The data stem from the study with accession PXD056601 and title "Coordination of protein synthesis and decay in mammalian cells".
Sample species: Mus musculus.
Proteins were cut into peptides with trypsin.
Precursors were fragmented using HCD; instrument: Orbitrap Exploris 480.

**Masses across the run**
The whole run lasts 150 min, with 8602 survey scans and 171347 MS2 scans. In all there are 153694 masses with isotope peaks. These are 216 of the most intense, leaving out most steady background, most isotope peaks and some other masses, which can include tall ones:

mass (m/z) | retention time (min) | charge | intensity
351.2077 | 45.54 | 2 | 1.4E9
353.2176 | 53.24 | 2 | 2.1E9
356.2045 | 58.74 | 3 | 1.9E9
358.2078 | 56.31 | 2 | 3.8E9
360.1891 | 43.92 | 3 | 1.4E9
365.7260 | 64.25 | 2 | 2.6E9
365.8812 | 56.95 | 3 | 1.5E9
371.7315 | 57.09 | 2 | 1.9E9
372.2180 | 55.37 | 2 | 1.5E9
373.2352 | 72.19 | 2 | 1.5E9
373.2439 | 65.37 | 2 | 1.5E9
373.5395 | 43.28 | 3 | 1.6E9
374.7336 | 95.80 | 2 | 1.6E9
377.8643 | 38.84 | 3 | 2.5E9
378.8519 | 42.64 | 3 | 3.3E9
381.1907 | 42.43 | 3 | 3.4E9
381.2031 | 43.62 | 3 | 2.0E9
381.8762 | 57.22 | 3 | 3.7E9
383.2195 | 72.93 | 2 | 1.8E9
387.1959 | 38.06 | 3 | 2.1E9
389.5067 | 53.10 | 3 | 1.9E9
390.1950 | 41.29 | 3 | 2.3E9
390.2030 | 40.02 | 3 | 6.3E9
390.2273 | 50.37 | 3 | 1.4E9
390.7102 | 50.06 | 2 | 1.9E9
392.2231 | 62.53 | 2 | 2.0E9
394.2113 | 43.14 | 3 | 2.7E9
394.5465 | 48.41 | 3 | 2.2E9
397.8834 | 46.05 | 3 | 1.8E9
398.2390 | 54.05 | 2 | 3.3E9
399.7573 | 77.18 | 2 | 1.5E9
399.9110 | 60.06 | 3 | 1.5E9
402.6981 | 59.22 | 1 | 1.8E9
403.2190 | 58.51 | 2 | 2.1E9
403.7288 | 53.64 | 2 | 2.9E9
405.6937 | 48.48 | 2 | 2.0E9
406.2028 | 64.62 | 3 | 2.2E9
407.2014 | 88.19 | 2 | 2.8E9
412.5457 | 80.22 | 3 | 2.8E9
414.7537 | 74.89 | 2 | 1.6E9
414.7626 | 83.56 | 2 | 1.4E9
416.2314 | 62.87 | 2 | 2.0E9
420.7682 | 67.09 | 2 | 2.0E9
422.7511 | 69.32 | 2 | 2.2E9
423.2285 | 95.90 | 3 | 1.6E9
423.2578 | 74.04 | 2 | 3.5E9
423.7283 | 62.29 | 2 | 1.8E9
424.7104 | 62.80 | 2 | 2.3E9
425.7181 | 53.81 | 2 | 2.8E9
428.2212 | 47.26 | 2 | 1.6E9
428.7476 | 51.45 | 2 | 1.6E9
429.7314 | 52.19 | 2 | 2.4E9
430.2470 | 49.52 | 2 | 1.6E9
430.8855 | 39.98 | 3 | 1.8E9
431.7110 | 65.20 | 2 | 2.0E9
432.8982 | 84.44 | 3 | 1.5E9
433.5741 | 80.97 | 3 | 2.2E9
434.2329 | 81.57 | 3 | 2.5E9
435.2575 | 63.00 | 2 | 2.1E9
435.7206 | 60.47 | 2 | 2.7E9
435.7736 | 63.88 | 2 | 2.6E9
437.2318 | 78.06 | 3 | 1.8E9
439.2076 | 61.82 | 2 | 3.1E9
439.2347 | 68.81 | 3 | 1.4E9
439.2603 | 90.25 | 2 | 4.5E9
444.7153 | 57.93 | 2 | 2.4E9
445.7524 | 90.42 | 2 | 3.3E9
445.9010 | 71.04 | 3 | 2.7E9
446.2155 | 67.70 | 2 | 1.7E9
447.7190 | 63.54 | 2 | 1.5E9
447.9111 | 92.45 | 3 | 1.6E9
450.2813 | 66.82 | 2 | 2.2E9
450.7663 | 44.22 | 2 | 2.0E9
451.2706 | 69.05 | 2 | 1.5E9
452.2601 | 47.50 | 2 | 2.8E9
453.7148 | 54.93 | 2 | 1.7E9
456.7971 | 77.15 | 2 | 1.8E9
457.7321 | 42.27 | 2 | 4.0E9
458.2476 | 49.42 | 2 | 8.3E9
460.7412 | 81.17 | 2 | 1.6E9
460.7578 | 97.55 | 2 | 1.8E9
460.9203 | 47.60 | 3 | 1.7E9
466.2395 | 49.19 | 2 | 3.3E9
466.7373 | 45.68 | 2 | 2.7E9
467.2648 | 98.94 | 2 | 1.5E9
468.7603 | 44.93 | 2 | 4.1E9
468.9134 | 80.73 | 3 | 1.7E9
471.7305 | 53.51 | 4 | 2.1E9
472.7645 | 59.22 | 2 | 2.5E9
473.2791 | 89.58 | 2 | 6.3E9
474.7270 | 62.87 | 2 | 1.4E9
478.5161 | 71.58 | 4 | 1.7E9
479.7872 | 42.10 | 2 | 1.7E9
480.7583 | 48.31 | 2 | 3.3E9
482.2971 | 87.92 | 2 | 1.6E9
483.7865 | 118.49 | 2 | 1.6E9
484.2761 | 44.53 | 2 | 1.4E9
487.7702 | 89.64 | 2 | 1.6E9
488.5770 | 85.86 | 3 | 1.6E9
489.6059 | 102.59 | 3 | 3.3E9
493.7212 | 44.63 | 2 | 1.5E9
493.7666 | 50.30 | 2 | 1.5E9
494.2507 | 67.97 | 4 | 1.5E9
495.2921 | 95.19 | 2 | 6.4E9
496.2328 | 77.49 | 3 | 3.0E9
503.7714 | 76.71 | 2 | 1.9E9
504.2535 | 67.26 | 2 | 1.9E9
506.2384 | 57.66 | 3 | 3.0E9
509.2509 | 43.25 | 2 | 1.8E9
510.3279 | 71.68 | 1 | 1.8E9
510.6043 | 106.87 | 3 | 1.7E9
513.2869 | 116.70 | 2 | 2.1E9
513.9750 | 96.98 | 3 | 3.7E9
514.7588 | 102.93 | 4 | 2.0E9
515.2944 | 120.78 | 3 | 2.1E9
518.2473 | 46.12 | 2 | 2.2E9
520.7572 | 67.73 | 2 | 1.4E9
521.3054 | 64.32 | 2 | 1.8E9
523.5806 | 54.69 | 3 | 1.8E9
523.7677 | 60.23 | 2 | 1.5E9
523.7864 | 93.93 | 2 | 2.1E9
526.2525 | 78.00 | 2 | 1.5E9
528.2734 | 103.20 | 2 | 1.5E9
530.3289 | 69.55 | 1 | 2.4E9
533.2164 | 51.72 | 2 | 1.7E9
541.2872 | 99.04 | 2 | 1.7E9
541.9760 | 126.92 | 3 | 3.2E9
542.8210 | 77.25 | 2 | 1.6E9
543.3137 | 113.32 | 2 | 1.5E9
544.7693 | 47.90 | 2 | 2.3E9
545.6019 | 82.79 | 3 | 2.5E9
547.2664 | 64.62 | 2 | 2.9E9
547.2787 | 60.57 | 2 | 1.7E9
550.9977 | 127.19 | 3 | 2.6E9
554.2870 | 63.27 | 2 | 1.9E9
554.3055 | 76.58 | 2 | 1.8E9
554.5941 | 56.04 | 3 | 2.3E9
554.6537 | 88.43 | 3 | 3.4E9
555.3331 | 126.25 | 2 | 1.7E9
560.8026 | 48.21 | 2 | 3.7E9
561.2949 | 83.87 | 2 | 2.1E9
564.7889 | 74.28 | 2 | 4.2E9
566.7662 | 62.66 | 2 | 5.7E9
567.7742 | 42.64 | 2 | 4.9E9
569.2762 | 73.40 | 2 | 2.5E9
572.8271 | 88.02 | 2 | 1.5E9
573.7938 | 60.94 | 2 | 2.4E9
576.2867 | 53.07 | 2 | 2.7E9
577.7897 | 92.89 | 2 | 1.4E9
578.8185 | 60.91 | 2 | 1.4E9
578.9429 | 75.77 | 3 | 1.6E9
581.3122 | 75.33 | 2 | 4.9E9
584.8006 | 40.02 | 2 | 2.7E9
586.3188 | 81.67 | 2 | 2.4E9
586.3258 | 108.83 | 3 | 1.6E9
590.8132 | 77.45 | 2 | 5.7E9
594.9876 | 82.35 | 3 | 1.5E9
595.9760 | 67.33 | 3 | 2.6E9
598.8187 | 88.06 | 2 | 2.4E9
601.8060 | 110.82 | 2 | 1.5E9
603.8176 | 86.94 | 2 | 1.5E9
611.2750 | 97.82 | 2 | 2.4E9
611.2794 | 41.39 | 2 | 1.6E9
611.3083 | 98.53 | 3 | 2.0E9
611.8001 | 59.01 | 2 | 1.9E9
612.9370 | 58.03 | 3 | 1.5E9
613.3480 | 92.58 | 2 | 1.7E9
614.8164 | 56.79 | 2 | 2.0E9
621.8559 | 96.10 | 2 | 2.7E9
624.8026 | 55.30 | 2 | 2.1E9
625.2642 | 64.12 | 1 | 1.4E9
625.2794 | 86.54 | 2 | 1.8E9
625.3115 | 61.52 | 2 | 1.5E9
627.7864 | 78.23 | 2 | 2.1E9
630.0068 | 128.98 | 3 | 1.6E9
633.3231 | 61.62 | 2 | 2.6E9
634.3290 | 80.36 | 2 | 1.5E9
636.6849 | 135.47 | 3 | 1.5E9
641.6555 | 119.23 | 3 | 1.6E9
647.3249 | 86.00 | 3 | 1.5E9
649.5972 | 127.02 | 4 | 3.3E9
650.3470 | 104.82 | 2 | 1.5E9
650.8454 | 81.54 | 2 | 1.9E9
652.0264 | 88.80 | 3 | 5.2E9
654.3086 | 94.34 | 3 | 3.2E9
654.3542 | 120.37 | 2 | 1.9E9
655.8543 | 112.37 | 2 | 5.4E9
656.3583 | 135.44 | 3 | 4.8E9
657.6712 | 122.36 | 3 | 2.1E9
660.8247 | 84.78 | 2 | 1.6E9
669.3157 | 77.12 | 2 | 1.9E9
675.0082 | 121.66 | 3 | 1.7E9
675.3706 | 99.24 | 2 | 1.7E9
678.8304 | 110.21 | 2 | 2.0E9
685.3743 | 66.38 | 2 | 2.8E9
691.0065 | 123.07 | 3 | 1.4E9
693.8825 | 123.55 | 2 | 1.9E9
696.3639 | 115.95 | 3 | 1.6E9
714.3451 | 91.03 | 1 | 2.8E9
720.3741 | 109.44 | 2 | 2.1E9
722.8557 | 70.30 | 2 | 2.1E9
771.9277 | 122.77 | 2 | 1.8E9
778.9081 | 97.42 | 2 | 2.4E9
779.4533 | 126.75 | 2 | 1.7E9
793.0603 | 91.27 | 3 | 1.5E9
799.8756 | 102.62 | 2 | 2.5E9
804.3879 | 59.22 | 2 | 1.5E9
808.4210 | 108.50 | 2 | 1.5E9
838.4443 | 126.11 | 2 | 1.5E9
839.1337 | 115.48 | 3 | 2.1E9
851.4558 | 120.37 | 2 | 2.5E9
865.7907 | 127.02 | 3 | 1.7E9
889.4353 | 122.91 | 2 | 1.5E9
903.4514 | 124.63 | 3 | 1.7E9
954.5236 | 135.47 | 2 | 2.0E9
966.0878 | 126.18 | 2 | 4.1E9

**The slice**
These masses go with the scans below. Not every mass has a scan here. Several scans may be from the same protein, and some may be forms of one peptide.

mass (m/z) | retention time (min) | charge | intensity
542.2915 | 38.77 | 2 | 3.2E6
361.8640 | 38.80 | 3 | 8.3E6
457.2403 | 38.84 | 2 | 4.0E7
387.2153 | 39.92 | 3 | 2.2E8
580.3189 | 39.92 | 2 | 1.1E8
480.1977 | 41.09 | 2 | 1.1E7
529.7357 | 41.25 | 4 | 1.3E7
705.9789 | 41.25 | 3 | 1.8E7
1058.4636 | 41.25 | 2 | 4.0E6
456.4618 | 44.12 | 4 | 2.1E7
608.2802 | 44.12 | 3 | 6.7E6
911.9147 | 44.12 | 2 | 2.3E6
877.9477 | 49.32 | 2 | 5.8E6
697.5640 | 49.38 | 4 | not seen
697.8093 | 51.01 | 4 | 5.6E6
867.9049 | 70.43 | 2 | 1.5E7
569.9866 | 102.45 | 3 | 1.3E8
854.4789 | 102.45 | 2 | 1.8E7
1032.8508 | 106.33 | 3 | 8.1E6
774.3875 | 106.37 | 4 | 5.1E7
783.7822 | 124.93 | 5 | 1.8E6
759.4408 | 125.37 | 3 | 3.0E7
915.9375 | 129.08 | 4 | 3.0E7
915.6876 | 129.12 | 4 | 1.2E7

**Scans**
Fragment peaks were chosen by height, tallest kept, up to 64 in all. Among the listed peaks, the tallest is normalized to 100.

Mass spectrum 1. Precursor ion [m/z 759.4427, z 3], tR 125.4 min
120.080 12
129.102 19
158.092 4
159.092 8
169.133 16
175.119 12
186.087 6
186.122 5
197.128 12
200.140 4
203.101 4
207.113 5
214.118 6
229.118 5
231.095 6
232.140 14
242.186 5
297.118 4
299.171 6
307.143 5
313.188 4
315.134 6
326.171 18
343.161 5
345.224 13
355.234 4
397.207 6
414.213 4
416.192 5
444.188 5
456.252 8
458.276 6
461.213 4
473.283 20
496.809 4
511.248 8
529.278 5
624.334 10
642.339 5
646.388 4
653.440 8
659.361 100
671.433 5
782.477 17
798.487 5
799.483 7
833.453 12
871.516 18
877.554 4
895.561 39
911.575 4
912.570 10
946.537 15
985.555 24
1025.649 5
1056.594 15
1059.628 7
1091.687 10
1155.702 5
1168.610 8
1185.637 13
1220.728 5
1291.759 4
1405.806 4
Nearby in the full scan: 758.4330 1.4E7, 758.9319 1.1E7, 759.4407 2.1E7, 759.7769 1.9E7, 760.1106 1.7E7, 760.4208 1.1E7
Interpretation: IKVVNVELPVEANLVWQLGR
Confidence in the match: very high
Source protein: Heat shock protein 105 kDa (Hsph1, Q61699)
Annotation: 659.36 is y5, 895.56 is b8, 985.56 is y8, 473.28 is y4, 326.17 is internal-PVE, 871.52 is y7, 782.48 is b7, 169.13 is internal-PV-28, 1056.59 is y9, 232.14 is y2, 345.22 is y3, 1185.64 is y10, 175.12 is y1, 197.13 is internal-PV, 624.33 is internal-PVEANL, 1091.69 is b10, 456.25 is y4-17, 159.09 is immonium W, 511.25 is internal-PVEAN, 1168.61 is y10-17, 653.44 is b6, 186.09 is internal-AN, 214.12 is internal-VN, 299.17 is internal-ANL, 397.21 is internal-PVEA, 242.19 is b2, 229.12 is internal-VE, 1220.73 is b11, 186.12 is internal-VN-28, 343.16 is internal-NVE, 642.34 is y5-17, 496.81 is b9(2+), 877.55 is b8-18, 158.09 is y1-17, 313.19 is internal-VVN, 646.39 is b12(2+), 1291.76 is b12, 1405.81 is b13, 414.21 is internal-VWQ
Probably co-isolated: FGANAILGVSLAVC[Carbamidomethyl]K, 2+, precursor 760.42. Ions: 307.14 is y2, 461.21 is b5, 833.45 is y8, 946.54 is y9, 1059.63 is y10

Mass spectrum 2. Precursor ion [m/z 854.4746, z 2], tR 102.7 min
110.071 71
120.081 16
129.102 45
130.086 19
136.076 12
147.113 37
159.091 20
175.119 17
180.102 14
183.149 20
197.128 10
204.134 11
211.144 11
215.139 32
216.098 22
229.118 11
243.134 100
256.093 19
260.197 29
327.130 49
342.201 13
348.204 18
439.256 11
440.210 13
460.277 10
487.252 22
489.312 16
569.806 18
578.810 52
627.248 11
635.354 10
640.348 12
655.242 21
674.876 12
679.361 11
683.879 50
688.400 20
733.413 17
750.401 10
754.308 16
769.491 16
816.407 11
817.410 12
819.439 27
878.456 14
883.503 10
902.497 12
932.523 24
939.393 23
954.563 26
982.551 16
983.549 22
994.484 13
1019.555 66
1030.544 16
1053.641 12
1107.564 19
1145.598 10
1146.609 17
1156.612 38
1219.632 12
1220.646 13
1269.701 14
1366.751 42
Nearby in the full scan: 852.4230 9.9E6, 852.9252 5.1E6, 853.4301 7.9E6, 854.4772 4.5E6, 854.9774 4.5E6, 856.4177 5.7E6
Interpretation: IEVPLHSLMAQTQLK
Confidence in the match: very high
Source protein: Heat shock protein 105 kDa (Hsph1, Q61699)
Annotation: 243.13 is b2, 110.07 is immonium H, 1019.56 is y9, 578.81 is y10(2+), 683.88 is y12(2+), 129.10 is y1-18, 1366.75 is y12, 1156.61 is y10, 147.11 is y1, 215.14 is a2, 260.20 is y2, 819.44 is y7, 932.52 is y8, 183.15 is internal-PL-28, 688.40 is y6, 130.09 is y1-17, 348.20 is internal-PLH, 569.81 is y10-18(2+), 733.41 is y13(2+), 1269.70 is y11, 342.20 is b3, 674.88 is y12-18(2+), 679.36 is internal-PLHSLM, 229.12 is internal-EV, 439.26 is b4, 211.14 is internal-PL, 197.13 is internal-VP, 635.35 is y11(2+)

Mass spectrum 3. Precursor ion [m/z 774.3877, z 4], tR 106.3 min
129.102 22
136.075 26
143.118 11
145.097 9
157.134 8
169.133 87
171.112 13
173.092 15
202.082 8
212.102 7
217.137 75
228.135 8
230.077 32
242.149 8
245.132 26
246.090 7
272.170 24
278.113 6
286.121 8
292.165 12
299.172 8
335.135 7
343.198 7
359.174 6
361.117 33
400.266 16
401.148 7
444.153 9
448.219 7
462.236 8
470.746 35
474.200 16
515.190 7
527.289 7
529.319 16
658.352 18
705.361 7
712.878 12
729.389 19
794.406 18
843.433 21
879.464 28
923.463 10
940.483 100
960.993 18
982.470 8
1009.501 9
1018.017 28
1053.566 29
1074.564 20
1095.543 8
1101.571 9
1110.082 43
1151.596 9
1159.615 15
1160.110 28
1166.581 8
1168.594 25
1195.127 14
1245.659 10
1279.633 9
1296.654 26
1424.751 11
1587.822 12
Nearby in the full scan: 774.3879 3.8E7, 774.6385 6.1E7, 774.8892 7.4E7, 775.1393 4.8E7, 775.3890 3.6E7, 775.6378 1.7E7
Interpretation: LMNDMTAVALNYGIYKQDLPNAEEKPR
Confidence in the match: very high
Source protein: Heat shock protein 105 kDa (Hsph1, Q61699)
Annotation: 940.48 is y8, 217.14 is a2, 1110.08 is y19(2+), 470.75 is y8(2+), 361.12 is internal-MND, 230.08 is internal-ND, 1053.57 is y9, 1160.11 is y20(2+) M+1, 1018.02 is y17(2+), 879.46 is y15(2+), 245.13 is b2, 136.08 is immonium Y, 1296.65 is y11, 1168.59 is y10, 272.17 is y2, 843.43 is y7, 1074.56 is y18(2+), 729.39 is y6, 960.99 is y16(2+), 794.41 is y13(2+), 658.35 is y5, 474.20 is b4, 400.27 is y3, 173.09 is internal-TA, 1159.62 is y20(2+), 1195.13 is y21(2+), 171.11 is internal-AV, 292.17 is internal-YK, 1587.82 is y13, 712.88 is y12(2+), 1424.75 is y12, 143.12 is internal-AV-28, 1245.66 is y22(2+), 923.46 is y8-17, 1009.50 is y17-17(2+), 1101.57 is y19-17(2+), 1279.63 is y11-17, 145.10 is internal-TA-28, 299.17 is internal-ALN, 202.08 is internal-ND-28, 242.15 is internal-AVA, 228.14 is internal-LN, 462.24 is y8-17(2+), 335.14 is internal-NYG, 448.22 is internal-LNYG, 246.09 is internal-MN, 212.10 is internal-PN, 343.20 is internal-TAVA, 527.29 is y9(2+), 359.17 is b3, 278.11 is internal-NY

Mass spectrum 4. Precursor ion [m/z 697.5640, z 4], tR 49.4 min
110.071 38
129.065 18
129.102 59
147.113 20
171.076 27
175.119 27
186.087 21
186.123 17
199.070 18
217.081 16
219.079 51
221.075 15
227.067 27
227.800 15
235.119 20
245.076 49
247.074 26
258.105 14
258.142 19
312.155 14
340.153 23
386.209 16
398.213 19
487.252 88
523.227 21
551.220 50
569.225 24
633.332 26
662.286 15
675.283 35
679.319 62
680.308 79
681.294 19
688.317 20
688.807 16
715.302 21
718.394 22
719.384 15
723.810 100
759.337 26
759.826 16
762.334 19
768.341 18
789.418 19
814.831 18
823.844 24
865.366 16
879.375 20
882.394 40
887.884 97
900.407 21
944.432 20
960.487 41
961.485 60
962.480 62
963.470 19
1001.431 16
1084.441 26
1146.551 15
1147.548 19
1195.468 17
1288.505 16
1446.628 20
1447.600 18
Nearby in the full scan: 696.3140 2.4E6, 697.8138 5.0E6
Interpretation: EDLEGKNNLGAEAPHQNGEC[Carbamidomethyl]HPNEK
Confidence in the match: high
Source protein: Heat shock protein 105 kDa (Hsph1, Q61699)
Annotation: 723.81 is y12(2+), 887.88 is y16(2+), 487.25 is y4, 129.10 is y1-18, 245.08 is b2, 882.39 is b8-18, 110.07 is immonium H, 675.28 is y11(2+), 227.07 is b2-18, 759.34 is y13(2+), 1084.44 is y9, 823.84 is y14(2+), 340.15 is b3-18, 715.30 is y12-17(2+), 900.41 is b8, 235.12 is internal-PH, 1446.63 is y12, 944.43 is y17(2+), 879.38 is y16-17(2+), 147.11 is y1, 258.14 is y2-18, 129.07 is internal-GA, 768.34 is b7-18, 186.12 is internal-GK, 1195.47 is y10-17, 217.08 is a2, 1001.43 is y18(2+)

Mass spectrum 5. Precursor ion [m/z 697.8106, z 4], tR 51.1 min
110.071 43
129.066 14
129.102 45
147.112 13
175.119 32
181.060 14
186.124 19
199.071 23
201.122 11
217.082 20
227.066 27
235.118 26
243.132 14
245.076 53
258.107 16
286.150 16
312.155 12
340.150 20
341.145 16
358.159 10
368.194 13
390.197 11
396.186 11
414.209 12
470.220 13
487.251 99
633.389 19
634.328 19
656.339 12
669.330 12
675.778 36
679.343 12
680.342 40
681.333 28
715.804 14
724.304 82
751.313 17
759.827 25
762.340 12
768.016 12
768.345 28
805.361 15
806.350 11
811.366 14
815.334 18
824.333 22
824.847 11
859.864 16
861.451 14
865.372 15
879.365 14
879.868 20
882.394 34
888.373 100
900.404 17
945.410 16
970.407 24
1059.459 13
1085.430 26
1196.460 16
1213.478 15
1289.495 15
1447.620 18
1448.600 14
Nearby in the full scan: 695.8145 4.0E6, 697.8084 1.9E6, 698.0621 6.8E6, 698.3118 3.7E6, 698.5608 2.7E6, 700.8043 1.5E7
Compared with scan 4, this peptide measures about 0.99 Da heavier. Shared peaks include scan 4's b2, b8, y1 and y4. Moved by the same mass, divided by the ion's charge: scan 4's y9 to 1085.43, y11(2+) to 675.78, y12 to 1447.62, y12(2+) to 724.30, y13(2+) to 759.83.
Interpretation: EDLEGKNNLGAEAPHQN[Deamidated]GEC[Carbamidomethyl]HPNEK
Confidence in the match: very high
Source protein: Heat shock protein 105 kDa (Hsph1, Q61699)
Annotation: 888.37 is y16(2+), 487.25 is y4, 724.30 is y12(2+), 245.08 is b2, 129.10 is y1-18, 110.07 is immonium H, 675.78 is y11(2+), 882.39 is b8-18, 768.35 is b7-18, 227.07 is b2-18, 1085.43 is y9, 235.12 is internal-PH, 759.83 is y13(2+), 970.41 is y8, 824.33 is y14(2+), 340.15 is b3-18, 217.08 is a2, 879.87 is y16-17(2+), 186.12 is internal-GK, 1447.62 is y12, 815.33 is y14-18(2+), 900.40 is b8, 751.31 is y13-17(2+), 258.11 is internal-GAE, 341.15 is internal-PNE, 859.86 is y15(2+), 1196.46 is y10-17, 1213.48 is y10, 129.07 is internal-GA, 243.13 is internal-LE, 879.37 is y16-18(2+), 147.11 is y1, 470.22 is y4-17, 414.21 is internal-GKNN, 768.02 is y21(3+), 390.20 is y3, 358.16 is b3

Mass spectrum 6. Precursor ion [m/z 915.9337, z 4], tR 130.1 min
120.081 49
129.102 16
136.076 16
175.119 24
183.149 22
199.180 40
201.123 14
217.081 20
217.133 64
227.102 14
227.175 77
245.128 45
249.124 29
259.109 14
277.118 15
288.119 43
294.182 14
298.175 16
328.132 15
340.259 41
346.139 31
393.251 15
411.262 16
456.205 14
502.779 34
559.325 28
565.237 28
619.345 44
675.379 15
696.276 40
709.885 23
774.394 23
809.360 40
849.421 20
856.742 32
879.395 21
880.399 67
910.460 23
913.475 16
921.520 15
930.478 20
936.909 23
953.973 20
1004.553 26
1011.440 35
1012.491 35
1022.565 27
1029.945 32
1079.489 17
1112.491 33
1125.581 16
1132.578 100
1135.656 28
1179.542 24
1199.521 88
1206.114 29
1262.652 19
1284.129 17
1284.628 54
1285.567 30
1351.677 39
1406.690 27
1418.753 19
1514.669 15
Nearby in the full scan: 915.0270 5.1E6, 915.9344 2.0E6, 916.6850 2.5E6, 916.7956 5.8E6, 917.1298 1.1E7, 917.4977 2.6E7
Interpretation: EFSVTDAVPFPISLVWN[Deamidated]HDSEETEGVHEVFSR
Confidence in the match: high
Source protein: Heat shock protein 105 kDa (Hsph1, Q61699)
Annotation: 1284.63 is y22(2+), 120.08 is immonium F, 245.13 is y2-17, 288.12 is internal-TDA, 1012.49 is b18-17(2+), 856.74 is y22(3+), 1029.95 is y17(2+), 346.14 is b3-18, 249.12 is a2, 1406.69 is y24(2+), 175.12 is y1, 1179.54 is y20(2+), 774.39 is y6, 936.91 is y16(2+), 879.40 is y15(2+), 930.48 is y8, 1079.49 is y18(2+), 298.18 is internal-PIS, 913.48 is y8-17, 411.26 is internal-PISL, 277.12 is b2, 259.11 is b2-18

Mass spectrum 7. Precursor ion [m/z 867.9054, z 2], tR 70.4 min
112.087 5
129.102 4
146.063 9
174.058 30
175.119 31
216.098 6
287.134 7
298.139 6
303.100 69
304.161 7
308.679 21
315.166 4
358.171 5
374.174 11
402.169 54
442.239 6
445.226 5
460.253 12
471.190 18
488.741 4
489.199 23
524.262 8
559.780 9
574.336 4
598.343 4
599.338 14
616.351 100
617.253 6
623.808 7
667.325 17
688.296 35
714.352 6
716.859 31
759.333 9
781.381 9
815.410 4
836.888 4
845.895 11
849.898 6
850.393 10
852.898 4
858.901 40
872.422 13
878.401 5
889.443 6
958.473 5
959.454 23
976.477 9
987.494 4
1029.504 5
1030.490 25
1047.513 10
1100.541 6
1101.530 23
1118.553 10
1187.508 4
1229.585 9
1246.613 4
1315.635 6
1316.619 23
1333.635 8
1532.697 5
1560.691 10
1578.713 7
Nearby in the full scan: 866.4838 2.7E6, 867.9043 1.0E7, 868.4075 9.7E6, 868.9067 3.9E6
Interpretation: [Acetyl]-MEVSQAASGTDGVRER
Confidence in the match: very high
Source protein: Sarcoplasmic/endoplasmic reticulum calcium ATPase regulator ARLN (Arln, Q99M08)
Annotation: 616.35 is y5, 303.10 is b2, 402.17 is b3, 858.90 is prec-18(2+), 688.30 is b6, 175.12 is y1, 716.86 is y14(2+), 174.06 is b1, 1030.49 is y10-17, 1316.62 is y13-17, 1101.53 is y11-17, 489.20 is b4, 959.45 is y9-17, 471.19 is b4-18, 667.33 is y13(2+), 872.42 is y8-17, 374.17 is a3, 1560.69 is b15, 1047.51 is y10, 1118.55 is y11, 146.06 is a1, 1229.59 is y12-17, 759.33 is b7, 559.78 is y11(2+), 781.38 is y15(2+), 976.48 is y9, 1333.64 is y13, 524.26 is y10(2+), 287.13 is y2-17, 304.16 is y2, 623.81 is y12(2+), 617.25 is b5, 889.44 is y8, 1315.64 is y13-18, 216.10 is internal-SQ, 442.24 is internal-GVRE, 1100.54 is y11-18, 714.35 is y6-17, 1029.50 is y10-18, 358.17 is internal-SQAA, 1532.70 is a15, 112.09 is immonium R-17, 445.23 is y8(2+), 958.47 is y9-18, 488.74 is y9(2+), 598.34 is y5-18, 1246.61 is y12, 315.17 is internal-VSQ

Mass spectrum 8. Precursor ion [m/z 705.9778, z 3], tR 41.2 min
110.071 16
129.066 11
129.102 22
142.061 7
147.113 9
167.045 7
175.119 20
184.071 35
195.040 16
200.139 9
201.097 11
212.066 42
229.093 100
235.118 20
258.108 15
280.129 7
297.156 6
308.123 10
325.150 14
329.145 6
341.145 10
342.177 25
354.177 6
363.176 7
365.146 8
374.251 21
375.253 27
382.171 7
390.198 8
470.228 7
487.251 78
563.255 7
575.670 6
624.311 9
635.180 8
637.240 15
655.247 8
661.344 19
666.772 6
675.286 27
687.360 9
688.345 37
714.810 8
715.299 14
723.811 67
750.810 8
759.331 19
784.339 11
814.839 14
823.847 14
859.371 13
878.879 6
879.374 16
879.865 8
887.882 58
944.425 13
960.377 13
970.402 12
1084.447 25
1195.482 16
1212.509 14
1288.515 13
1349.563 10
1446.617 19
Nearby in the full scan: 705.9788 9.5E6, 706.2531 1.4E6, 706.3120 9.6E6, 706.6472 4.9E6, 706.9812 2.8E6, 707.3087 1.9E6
Relative to scan 4, this peptide measures about 671.32 Da lighter. Shared peaks include that scan's y9, y11(2+), y12, y12(2+), y13(2+), y14(2+), y16(2+) and y17(2+). Shifted by that mass: scan 4's b8 to 229.09 (b2 here).
Interpretation: NNLGAEAPHQNGEC[Carbamidomethyl]HPNEK
Confidence in the match: very high
Source protein: Heat shock protein 105 kDa (Hsph1, Q61699)
Annotation: 229.09 is b2, 487.25 is y4, 723.81 is y12(2+), 887.88 is y16(2+), 212.07 is b2-17, 675.29 is y11(2+), 342.18 is b3, 1084.45 is y9, 129.10 is y1-18, 235.12 is internal-PH, 1446.62 is y12, 759.33 is y13(2+), 110.07 is immonium H, 1195.48 is y10-17, 879.37 is y16-17(2+), 258.11 is internal-GAE, 715.30 is y12-17(2+), 1212.51 is y10, 325.15 is b3-17, 823.85 is y14(2+), 944.43 is y17(2+), 859.37 is y15(2+), 970.40 is y8, 129.07 is internal-GA, 201.10 is a2, 784.34 is y6, 341.15 is internal-PNE, 1349.56 is y11, 624.31 is y5, 147.11 is y1, 714.81 is y12-18(2+), 390.20 is y3, 382.17 is b4-17, 363.18 is internal-PHQ, 329.15 is internal-GAEA, 878.88 is y16-18(2+), 666.77 is y11-17(2+)

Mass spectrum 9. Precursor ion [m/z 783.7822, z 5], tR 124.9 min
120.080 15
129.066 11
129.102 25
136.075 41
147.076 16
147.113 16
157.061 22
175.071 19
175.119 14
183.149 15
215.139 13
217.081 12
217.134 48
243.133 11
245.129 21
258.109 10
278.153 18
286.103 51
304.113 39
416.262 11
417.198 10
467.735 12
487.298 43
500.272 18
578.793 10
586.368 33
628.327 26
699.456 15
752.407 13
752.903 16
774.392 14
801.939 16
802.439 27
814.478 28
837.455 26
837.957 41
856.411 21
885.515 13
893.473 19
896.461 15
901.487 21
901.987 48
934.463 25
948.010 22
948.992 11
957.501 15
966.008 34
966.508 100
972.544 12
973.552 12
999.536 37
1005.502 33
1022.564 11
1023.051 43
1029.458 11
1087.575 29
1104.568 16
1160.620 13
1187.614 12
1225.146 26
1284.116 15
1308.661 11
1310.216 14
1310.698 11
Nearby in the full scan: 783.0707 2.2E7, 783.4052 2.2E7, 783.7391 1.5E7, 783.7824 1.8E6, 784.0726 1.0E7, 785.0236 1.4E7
Interpretation: VREFSVTDAVPFPISLVWNHDSEETEGVHEVFSR
Confidence in the match: low
Source protein: Heat shock protein 105 kDa (Hsph1, Q61699), if the peptide is right
Annotation: 1005.50 is b9, 934.46 is b8, 856.41 is y22(3+), 1104.57 is b10, 120.08 is b2-17(2+), 1284.12 is y22(2+), 175.12 is y1, 774.39 is y6, 467.74 is b8(2+), 1029.46 is y17(2+), 1022.56 is b18(2+)
Probably co-isolated: MLPTIIADNAGYDSADLVAQLR, 3+, precursor 783.07. Ions: 416.26 is y3, 487.30 is y4, 586.37 is y5, 699.46 is y6, 814.48 is y7, 885.52 is y8, 972.54 is y9, 1087.58 is y10

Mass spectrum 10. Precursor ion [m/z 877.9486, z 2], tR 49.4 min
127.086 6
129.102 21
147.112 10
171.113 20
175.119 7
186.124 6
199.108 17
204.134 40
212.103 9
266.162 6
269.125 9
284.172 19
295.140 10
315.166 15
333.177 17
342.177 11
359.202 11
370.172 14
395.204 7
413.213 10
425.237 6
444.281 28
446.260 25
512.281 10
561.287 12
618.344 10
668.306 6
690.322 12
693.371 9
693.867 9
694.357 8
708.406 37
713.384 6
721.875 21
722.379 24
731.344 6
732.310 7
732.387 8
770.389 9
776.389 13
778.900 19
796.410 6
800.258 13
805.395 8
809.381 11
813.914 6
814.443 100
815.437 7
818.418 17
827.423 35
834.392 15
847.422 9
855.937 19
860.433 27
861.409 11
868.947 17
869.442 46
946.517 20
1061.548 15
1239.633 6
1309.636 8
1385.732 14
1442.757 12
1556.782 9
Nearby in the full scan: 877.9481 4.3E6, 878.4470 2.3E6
Interpretation: TPNGPNIDKKEDLEGK
Confidence in the match: very high
Source protein: Heat shock protein 105 kDa (Hsph1, Q61699)
Annotation: 869.44 is prec-17(2+), 204.13 is y2, 827.42 is y15(2+), 446.26 is y4, 722.38 is y13(2+) M+1, 721.88 is y13(2+), 129.10 is y1-18, 946.52 is y8, 171.11 is a2, 778.90 is y14(2+), 333.18 is y3, 199.11 is b2, 818.42 is y7, 868.95 is prec-18(2+), 1061.55 is y9, 315.17 is y3-18, 1385.73 is y12, 370.17 is b4, 776.39 is b14(2+), 1442.76 is y13, 561.29 is y5, 690.32 is y6, 342.18 is a4, 809.38 is b8, 295.14 is b3-18, 147.11 is y1, 1556.78 is y14, 269.13 is internal-PNG, 770.39 is y14-17(2+), 693.87 is y12(2+) M+1, 693.37 is y12(2+), 212.10 is internal-PN, 1309.64 is b12, 694.36 is b7, 186.12 is y2-18

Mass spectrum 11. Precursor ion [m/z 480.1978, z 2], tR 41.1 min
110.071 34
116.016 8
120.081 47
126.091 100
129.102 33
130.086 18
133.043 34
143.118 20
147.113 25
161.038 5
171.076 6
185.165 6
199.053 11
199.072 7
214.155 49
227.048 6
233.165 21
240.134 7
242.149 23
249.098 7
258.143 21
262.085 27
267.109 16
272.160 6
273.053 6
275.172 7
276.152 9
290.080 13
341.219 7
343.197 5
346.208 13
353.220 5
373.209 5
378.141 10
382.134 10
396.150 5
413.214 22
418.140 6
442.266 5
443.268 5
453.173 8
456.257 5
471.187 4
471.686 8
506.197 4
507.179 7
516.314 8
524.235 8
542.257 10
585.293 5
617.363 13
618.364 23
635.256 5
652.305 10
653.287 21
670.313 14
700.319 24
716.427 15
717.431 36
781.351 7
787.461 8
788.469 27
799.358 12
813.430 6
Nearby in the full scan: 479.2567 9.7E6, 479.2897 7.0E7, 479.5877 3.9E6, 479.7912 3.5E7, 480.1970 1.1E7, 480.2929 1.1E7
Interpretation: C[Carbamidomethyl]EQEHEK
Confidence in the match: very high
Source protein: Heat shock protein 105 kDa (Hsph1, Q61699)
Annotation: 110.07 is immonium H, 133.04 is a1, 129.10 is y1-18, 262.09 is a2, 147.11 is y1, 413.21 is y3, 653.29 is y5-17, 258.14 is y2-18, 130.09 is y1-17, 670.31 is y5, 290.08 is b2, 799.36 is y6, 542.26 is y4, 378.14 is internal-EHE-18, 652.31 is y5-18, 276.15 is y2, 471.69 is prec-17(2+), 781.35 is y6-18, 418.14 is b3, 396.15 is internal-EHE

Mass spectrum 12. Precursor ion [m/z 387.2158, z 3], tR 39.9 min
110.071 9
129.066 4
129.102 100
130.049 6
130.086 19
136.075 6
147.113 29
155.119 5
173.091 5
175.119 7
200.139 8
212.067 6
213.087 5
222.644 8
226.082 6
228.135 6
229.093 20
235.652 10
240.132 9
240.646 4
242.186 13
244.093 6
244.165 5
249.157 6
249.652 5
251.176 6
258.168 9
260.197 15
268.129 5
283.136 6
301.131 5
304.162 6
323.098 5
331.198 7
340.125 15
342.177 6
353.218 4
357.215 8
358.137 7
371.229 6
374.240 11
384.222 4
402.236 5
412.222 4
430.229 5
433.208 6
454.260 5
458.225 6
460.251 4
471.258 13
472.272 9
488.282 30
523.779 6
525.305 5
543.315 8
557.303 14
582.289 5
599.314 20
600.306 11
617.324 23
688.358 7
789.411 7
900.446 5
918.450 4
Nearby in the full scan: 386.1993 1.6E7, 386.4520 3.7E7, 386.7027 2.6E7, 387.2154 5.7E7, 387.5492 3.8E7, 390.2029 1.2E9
Interpretation: LKETAENNLK
Confidence in the match: very high
Source protein: Heat shock protein 105 kDa (Hsph1, Q61699)
Annotation: 129.10 is y1-18, 488.28 is y4, 147.11 is y1, 617.32 is y5, 599.31 is y5-18, 229.09 is internal-NN, 130.09 is y1-17, 340.13 is internal-ENN-18, 260.20 is y2, 471.26 is y4-17, 242.19 is b2, 374.24 is y3, 472.27 is b4, 357.22 is y3-17, 200.14 is internal-NL-28, 543.32 is b5, 688.36 is y6, 358.14 is internal-ENN, 789.41 is y7, 226.08 is internal-EN-18, 342.18 is internal-NNL, 228.14 is internal-NL, 523.78 is y9(2+), 244.09 is internal-EN, 371.23 is b3, 430.23 is internal-KETA, 173.09 is internal-TA, 900.45 is b8, 525.31 is b5-18, 353.22 is b3-18, 918.45 is y8

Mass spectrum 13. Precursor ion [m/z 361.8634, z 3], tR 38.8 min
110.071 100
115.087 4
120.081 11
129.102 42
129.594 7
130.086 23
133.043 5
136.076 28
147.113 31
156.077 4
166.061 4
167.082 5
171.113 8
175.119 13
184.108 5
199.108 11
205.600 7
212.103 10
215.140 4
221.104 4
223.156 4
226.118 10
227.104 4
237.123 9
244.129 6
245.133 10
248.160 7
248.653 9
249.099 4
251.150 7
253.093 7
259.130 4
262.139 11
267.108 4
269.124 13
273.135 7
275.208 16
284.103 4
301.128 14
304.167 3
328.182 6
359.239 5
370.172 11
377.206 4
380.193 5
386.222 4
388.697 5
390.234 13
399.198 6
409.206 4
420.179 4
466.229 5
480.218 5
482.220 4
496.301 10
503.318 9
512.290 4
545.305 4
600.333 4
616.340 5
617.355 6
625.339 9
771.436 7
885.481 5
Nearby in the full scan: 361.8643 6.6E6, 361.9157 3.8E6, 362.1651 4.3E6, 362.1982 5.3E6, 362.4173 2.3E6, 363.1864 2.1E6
Relative to scan 10, this peptide measures about 671.31 Da lighter. Recurring here: scan 10's b2, b4 and y1. Shifted by that mass, divided by the ion's charge: scan 10's y8 to 275.21 (y2 here), y9 to 390.23 (y3 here), y13 to 771.44 (y7 here), y13(2+) to 386.22 (y7(2+) here), y14 to 885.48 (y8 here).
Interpretation: TPNGPNIDKK
Confidence in the match: very high
Source protein: Heat shock protein 105 kDa (Hsph1, Q61699)
Annotation: 129.10 is y1-18, 147.11 is y1, 130.09 is y1-17, 275.21 is y2, 390.23 is y3, 269.12 is internal-PNG, 199.11 is b2, 370.17 is b4, 503.32 is y4, 171.11 is a2, 129.59 is y2-17(2+), 771.44 is y7, 328.18 is y9(3+), 617.36 is y5, 885.48 is y8, 480.22 is internal-PNGPN, 386.22 is y7(2+), 600.33 is y5-17

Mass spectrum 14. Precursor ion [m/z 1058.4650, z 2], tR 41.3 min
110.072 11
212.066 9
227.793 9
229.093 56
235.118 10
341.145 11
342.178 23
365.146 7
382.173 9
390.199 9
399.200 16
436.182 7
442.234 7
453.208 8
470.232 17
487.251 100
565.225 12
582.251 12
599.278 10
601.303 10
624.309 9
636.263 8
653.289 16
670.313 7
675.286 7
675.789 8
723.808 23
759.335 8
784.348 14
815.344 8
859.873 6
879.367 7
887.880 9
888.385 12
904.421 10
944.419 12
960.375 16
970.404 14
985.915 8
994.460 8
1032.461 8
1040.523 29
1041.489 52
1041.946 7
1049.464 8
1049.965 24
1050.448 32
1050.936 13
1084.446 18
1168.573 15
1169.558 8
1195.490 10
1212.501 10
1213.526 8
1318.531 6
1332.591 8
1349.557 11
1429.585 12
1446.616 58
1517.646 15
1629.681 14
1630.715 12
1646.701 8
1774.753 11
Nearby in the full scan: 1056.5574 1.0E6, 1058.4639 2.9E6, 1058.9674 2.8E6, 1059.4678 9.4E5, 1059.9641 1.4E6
The same neutral mass as scan 8, at another charge and at about the same time. Recurring here: scan 8's y10, y11, y11(2+), y12, y12(2+), y13(2+), y16(2+) and y17(2+).
Interpretation: NNLGAEAPHQNGEC[Carbamidomethyl]HPNEK
Confidence in the match: very high
Source protein: Heat shock protein 105 kDa (Hsph1, Q61699)
Annotation: 487.25 is y4, 1446.62 is y12, 229.09 is b2, 1049.97 is prec-17(2+), 342.18 is b3, 723.81 is y12(2+), 1084.45 is y9, 470.23 is b5, 399.20 is b4, 653.29 is b7-17, 1517.65 is y13, 784.35 is y6, 1629.68 is b15, 970.40 is y8, 1429.59 is y12-17, 582.25 is b6-17, 944.42 is y17(2+), 888.39 is y16(2+) M+1, 341.15 is internal-PNE, 110.07 is immonium H, 1349.56 is y11, 1774.75 is y16, 599.28 is b6, 235.12 is internal-PH, 1195.49 is y10-17, 904.42 is b9, 1212.50 is y10, 624.31 is y5, 382.17 is b4-17, 212.07 is b2-17, 390.20 is y3, 887.88 is y16(2+), 675.79 is y11(2+) M+1, 1332.59 is b13, 1646.70 is y14, 453.21 is b5-17, 759.34 is y13(2+), 1049.46 is prec-18(2+), 815.34 is b15(2+), 670.31 is b7, 675.29 is y11(2+), 879.37 is y16-17(2+)

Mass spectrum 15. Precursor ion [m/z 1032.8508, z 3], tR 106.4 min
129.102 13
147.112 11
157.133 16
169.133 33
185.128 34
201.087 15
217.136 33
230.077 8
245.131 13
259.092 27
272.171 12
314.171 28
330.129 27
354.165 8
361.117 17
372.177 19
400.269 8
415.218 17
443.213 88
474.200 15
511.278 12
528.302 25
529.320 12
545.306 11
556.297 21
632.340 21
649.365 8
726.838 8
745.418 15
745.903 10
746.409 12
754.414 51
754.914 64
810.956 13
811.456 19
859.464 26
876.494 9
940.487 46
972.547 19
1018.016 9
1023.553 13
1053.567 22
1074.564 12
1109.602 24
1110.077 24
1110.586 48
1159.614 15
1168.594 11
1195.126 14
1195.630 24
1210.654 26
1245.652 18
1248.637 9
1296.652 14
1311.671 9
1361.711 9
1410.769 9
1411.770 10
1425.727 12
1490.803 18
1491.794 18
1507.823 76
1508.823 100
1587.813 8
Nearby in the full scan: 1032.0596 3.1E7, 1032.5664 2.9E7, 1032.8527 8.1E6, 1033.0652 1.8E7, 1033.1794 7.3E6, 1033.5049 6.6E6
Interpretation: LMNDMTAVALNYGIYKQDLPNAEEKPR with an M+2 precursor
Confidence in the match: very high
Source protein: Heat shock protein 105 kDa (Hsph1, Q61699)
Annotation: 1110.59 is y19(2+) M+1, 940.49 is y8, 217.14 is a2, 330.13 is internal-AEE, 1110.08 is y19(2+), 1195.63 is y21(2+) M+1, 1053.57 is y9, 1245.65 is y22(2+), 361.12 is internal-MND, 474.20 is b4, 1159.61 is y20(2+), 1195.13 is y21(2+), 1296.65 is y11, 245.13 is b2, 1074.56 is y18(2+), 1425.73 is y25(2+), 272.17 is y2, 1168.59 is y10, 1018.02 is y17(2+), 1587.81 is y13, 400.27 is y3

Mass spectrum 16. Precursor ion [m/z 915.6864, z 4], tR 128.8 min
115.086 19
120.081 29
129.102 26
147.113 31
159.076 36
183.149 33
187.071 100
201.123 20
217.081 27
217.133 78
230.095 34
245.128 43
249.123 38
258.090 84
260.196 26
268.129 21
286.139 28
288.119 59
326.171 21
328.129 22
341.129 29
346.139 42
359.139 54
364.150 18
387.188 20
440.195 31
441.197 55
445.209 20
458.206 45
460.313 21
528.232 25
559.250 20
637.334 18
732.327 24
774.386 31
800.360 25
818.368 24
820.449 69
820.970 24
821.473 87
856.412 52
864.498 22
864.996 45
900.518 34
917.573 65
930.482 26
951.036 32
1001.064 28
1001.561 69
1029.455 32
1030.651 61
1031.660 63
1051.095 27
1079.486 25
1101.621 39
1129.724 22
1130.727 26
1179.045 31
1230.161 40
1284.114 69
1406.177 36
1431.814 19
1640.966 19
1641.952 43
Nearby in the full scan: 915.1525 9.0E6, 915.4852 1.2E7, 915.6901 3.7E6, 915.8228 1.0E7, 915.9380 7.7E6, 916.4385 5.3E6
Compared with scan 6, the neutral mass is about 0.99 Da lighter. The peaks in common include that scan's y6 and y8. Moved by the same mass, divided by the ion's charge: that scan's y17(2+) to 1029.46, y20(2+) to 1179.05, y22(2+) to 1284.11, y22(3+) to 856.41, y24(2+) to 1406.18.
Interpretation: EFSVTDAVPFPISLVWNHDSEETEGVHEVFSR
Confidence in the match: high
Source protein: Heat shock protein 105 kDa (Hsph1, Q61699)
Annotation: 1284.11 is y22(2+), 288.12 is internal-TDA, 856.41 is y22(3+), 245.13 is y2-17, 346.14 is b3-18, 249.12 is a2, 1406.18 is y24(2+), 1029.46 is y17(2+), 774.39 is y6, 1179.05 is y20(2+), 120.08 is immonium F, 286.14 is internal-DAV, 930.48 is y8, 732.33 is b7-18, 445.21 is b4-18, 387.19 is internal-VTDA, 637.33 is y5, 364.15 is b3

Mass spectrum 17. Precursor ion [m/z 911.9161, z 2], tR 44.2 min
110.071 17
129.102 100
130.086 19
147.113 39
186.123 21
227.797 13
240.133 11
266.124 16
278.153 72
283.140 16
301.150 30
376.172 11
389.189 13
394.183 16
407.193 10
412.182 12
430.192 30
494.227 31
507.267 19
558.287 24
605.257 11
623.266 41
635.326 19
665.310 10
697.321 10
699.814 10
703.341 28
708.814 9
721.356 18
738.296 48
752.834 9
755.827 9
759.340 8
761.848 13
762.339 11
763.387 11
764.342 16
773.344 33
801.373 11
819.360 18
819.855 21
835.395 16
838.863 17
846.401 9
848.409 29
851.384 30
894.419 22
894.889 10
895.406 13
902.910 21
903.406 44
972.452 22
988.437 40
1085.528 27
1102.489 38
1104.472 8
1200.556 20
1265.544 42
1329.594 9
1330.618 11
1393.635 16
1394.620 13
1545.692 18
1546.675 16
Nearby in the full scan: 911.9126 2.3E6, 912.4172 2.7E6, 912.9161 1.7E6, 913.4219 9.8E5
Interpretation: GKDEKYNHIDESEMK
Confidence in the match: very high
Source protein: Heat shock protein 105 kDa (Hsph1, Q61699)
Annotation: 129.10 is y1-18, 278.15 is y2, 738.30 is y6, 903.41 is prec-17(2+), 1265.54 is y10, 623.27 is y5, 988.44 is y8, 147.11 is y1, 1102.49 is y9, 773.34 is b13(2+), 494.23 is y4, 430.19 is b4, 851.38 is y7, 301.15 is b3, 703.34 is b6-18, 1085.53 is b9, 558.29 is b5, 972.45 is b8, 902.91 is prec-18(2+), 819.86 is y13(2+) M+1, 186.12 is b2, 1200.56 is b10, 130.09 is y1-17, 721.36 is b6, 1545.69 is b13, 819.36 is y13(2+), 838.86 is b14(2+), 110.07 is immonium H, 764.34 is b13-18(2+), 835.40 is b7, 1393.64 is y11, 283.14 is b3-18, 761.85 is y12(2+), 389.19 is y3-18, 412.18 is b4-18, 605.26 is y5-18, 699.81 is b12-18(2+), 665.31 is b11(2+), 697.32 is y11(2+), 407.19 is y3, 1329.59 is b11, 752.83 is y12-18(2+), 708.81 is b12(2+)

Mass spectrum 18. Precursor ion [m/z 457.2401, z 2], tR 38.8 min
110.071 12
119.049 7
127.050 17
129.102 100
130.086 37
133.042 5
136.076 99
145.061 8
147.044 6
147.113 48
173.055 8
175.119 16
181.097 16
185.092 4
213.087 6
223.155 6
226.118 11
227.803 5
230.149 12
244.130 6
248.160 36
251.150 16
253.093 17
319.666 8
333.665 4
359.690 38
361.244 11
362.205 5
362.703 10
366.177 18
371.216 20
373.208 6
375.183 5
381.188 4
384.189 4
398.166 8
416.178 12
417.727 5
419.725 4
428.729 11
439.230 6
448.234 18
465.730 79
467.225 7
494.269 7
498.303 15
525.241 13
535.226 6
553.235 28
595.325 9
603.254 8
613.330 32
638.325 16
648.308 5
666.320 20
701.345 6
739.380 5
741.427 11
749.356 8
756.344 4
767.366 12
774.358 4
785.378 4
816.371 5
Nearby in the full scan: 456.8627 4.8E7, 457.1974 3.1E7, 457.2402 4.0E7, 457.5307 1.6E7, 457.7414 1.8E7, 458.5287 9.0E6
Interpretation: SPAQPAGTGK
Confidence in the match: moderate
Source protein: Protein piccolo (Pclo, Q9QYX7), if the peptide is right
Annotation: 129.10 is y1-18, 147.11 is y1, 130.09 is y1-17, 366.18 is b4-18, 448.23 is prec-18(2+), 767.37 is b9, 749.36 is b9-18, 362.21 is y4, 185.09 is b2, 384.19 is b4

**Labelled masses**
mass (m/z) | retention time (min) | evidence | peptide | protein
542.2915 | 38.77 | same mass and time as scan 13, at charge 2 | TPNGPNIDKK | Hsph1
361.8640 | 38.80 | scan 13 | TPNGPNIDKK | Hsph1
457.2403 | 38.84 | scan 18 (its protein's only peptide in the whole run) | SPAQPAGTGK (uncertain) | Pclo, if the peptide is right (rests on one peptide)
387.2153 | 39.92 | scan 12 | LKETAENNLK | Hsph1
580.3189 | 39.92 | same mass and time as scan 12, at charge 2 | LKETAENNLK | Hsph1
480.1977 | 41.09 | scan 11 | C[Carbamidomethyl]EQEHEK | Hsph1
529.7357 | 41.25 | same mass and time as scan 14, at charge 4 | NNLGAEAPHQNGEC[Carbamidomethyl]HPNEK | Hsph1
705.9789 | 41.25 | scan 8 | NNLGAEAPHQNGEC[Carbamidomethyl]HPNEK | Hsph1
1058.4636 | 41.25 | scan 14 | NNLGAEAPHQNGEC[Carbamidomethyl]HPNEK | Hsph1
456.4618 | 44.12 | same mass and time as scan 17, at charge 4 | GKDEKYNHIDESEMK | Hsph1
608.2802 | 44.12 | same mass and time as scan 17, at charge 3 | GKDEKYNHIDESEMK | Hsph1
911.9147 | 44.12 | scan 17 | GKDEKYNHIDESEMK | Hsph1
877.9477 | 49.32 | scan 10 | TPNGPNIDKKEDLEGK | Hsph1
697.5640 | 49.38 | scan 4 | EDLEGKNNLGAEAPHQNGEC[Carbamidomethyl]HPNEK | Hsph1
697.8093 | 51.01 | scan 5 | EDLEGKNNLGAEAPHQN[Deamidated]GEC[Carbamidomethyl]HPNEK | Hsph1
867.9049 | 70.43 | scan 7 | [Acetyl]-MEVSQAASGTDGVRER | Arln
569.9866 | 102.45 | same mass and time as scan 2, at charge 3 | IEVPLHSLMAQTQLK | Hsph1
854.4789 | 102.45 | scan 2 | IEVPLHSLMAQTQLK | Hsph1
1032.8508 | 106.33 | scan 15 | LMNDMTAVALNYGIYKQDLPNAEEKPR with an M+2 precursor | Hsph1
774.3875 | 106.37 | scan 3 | LMNDMTAVALNYGIYKQDLPNAEEKPR | Hsph1
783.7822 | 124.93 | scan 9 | VREFSVTDAVPFPISLVWNHDSEETEGVHEVFSR (uncertain) | Hsph1, if the peptide is right
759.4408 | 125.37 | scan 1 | IKVVNVELPVEANLVWQLGR | Hsph1
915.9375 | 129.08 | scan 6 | EFSVTDAVPFPISLVWN[Deamidated]HDSEETEGVHEVFSR | Hsph1
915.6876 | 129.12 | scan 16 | EFSVTDAVPFPISLVWNHDSEETEGVHEVFSR | Hsph1

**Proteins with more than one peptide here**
- Scans 1, 2, 3, 4, 5, 6, 8, 10, 11, 12, 13, 14, 15, 16 and 17: 11 peptides of Heat shock protein 105 kDa (Hsph1, Q61699). These scans cover residues 125-134, 170-196, 317-331, 391-422, 590-609, 659-665, 736-750 and 816-850 of its 858 residues. Scan 9 may belong here too.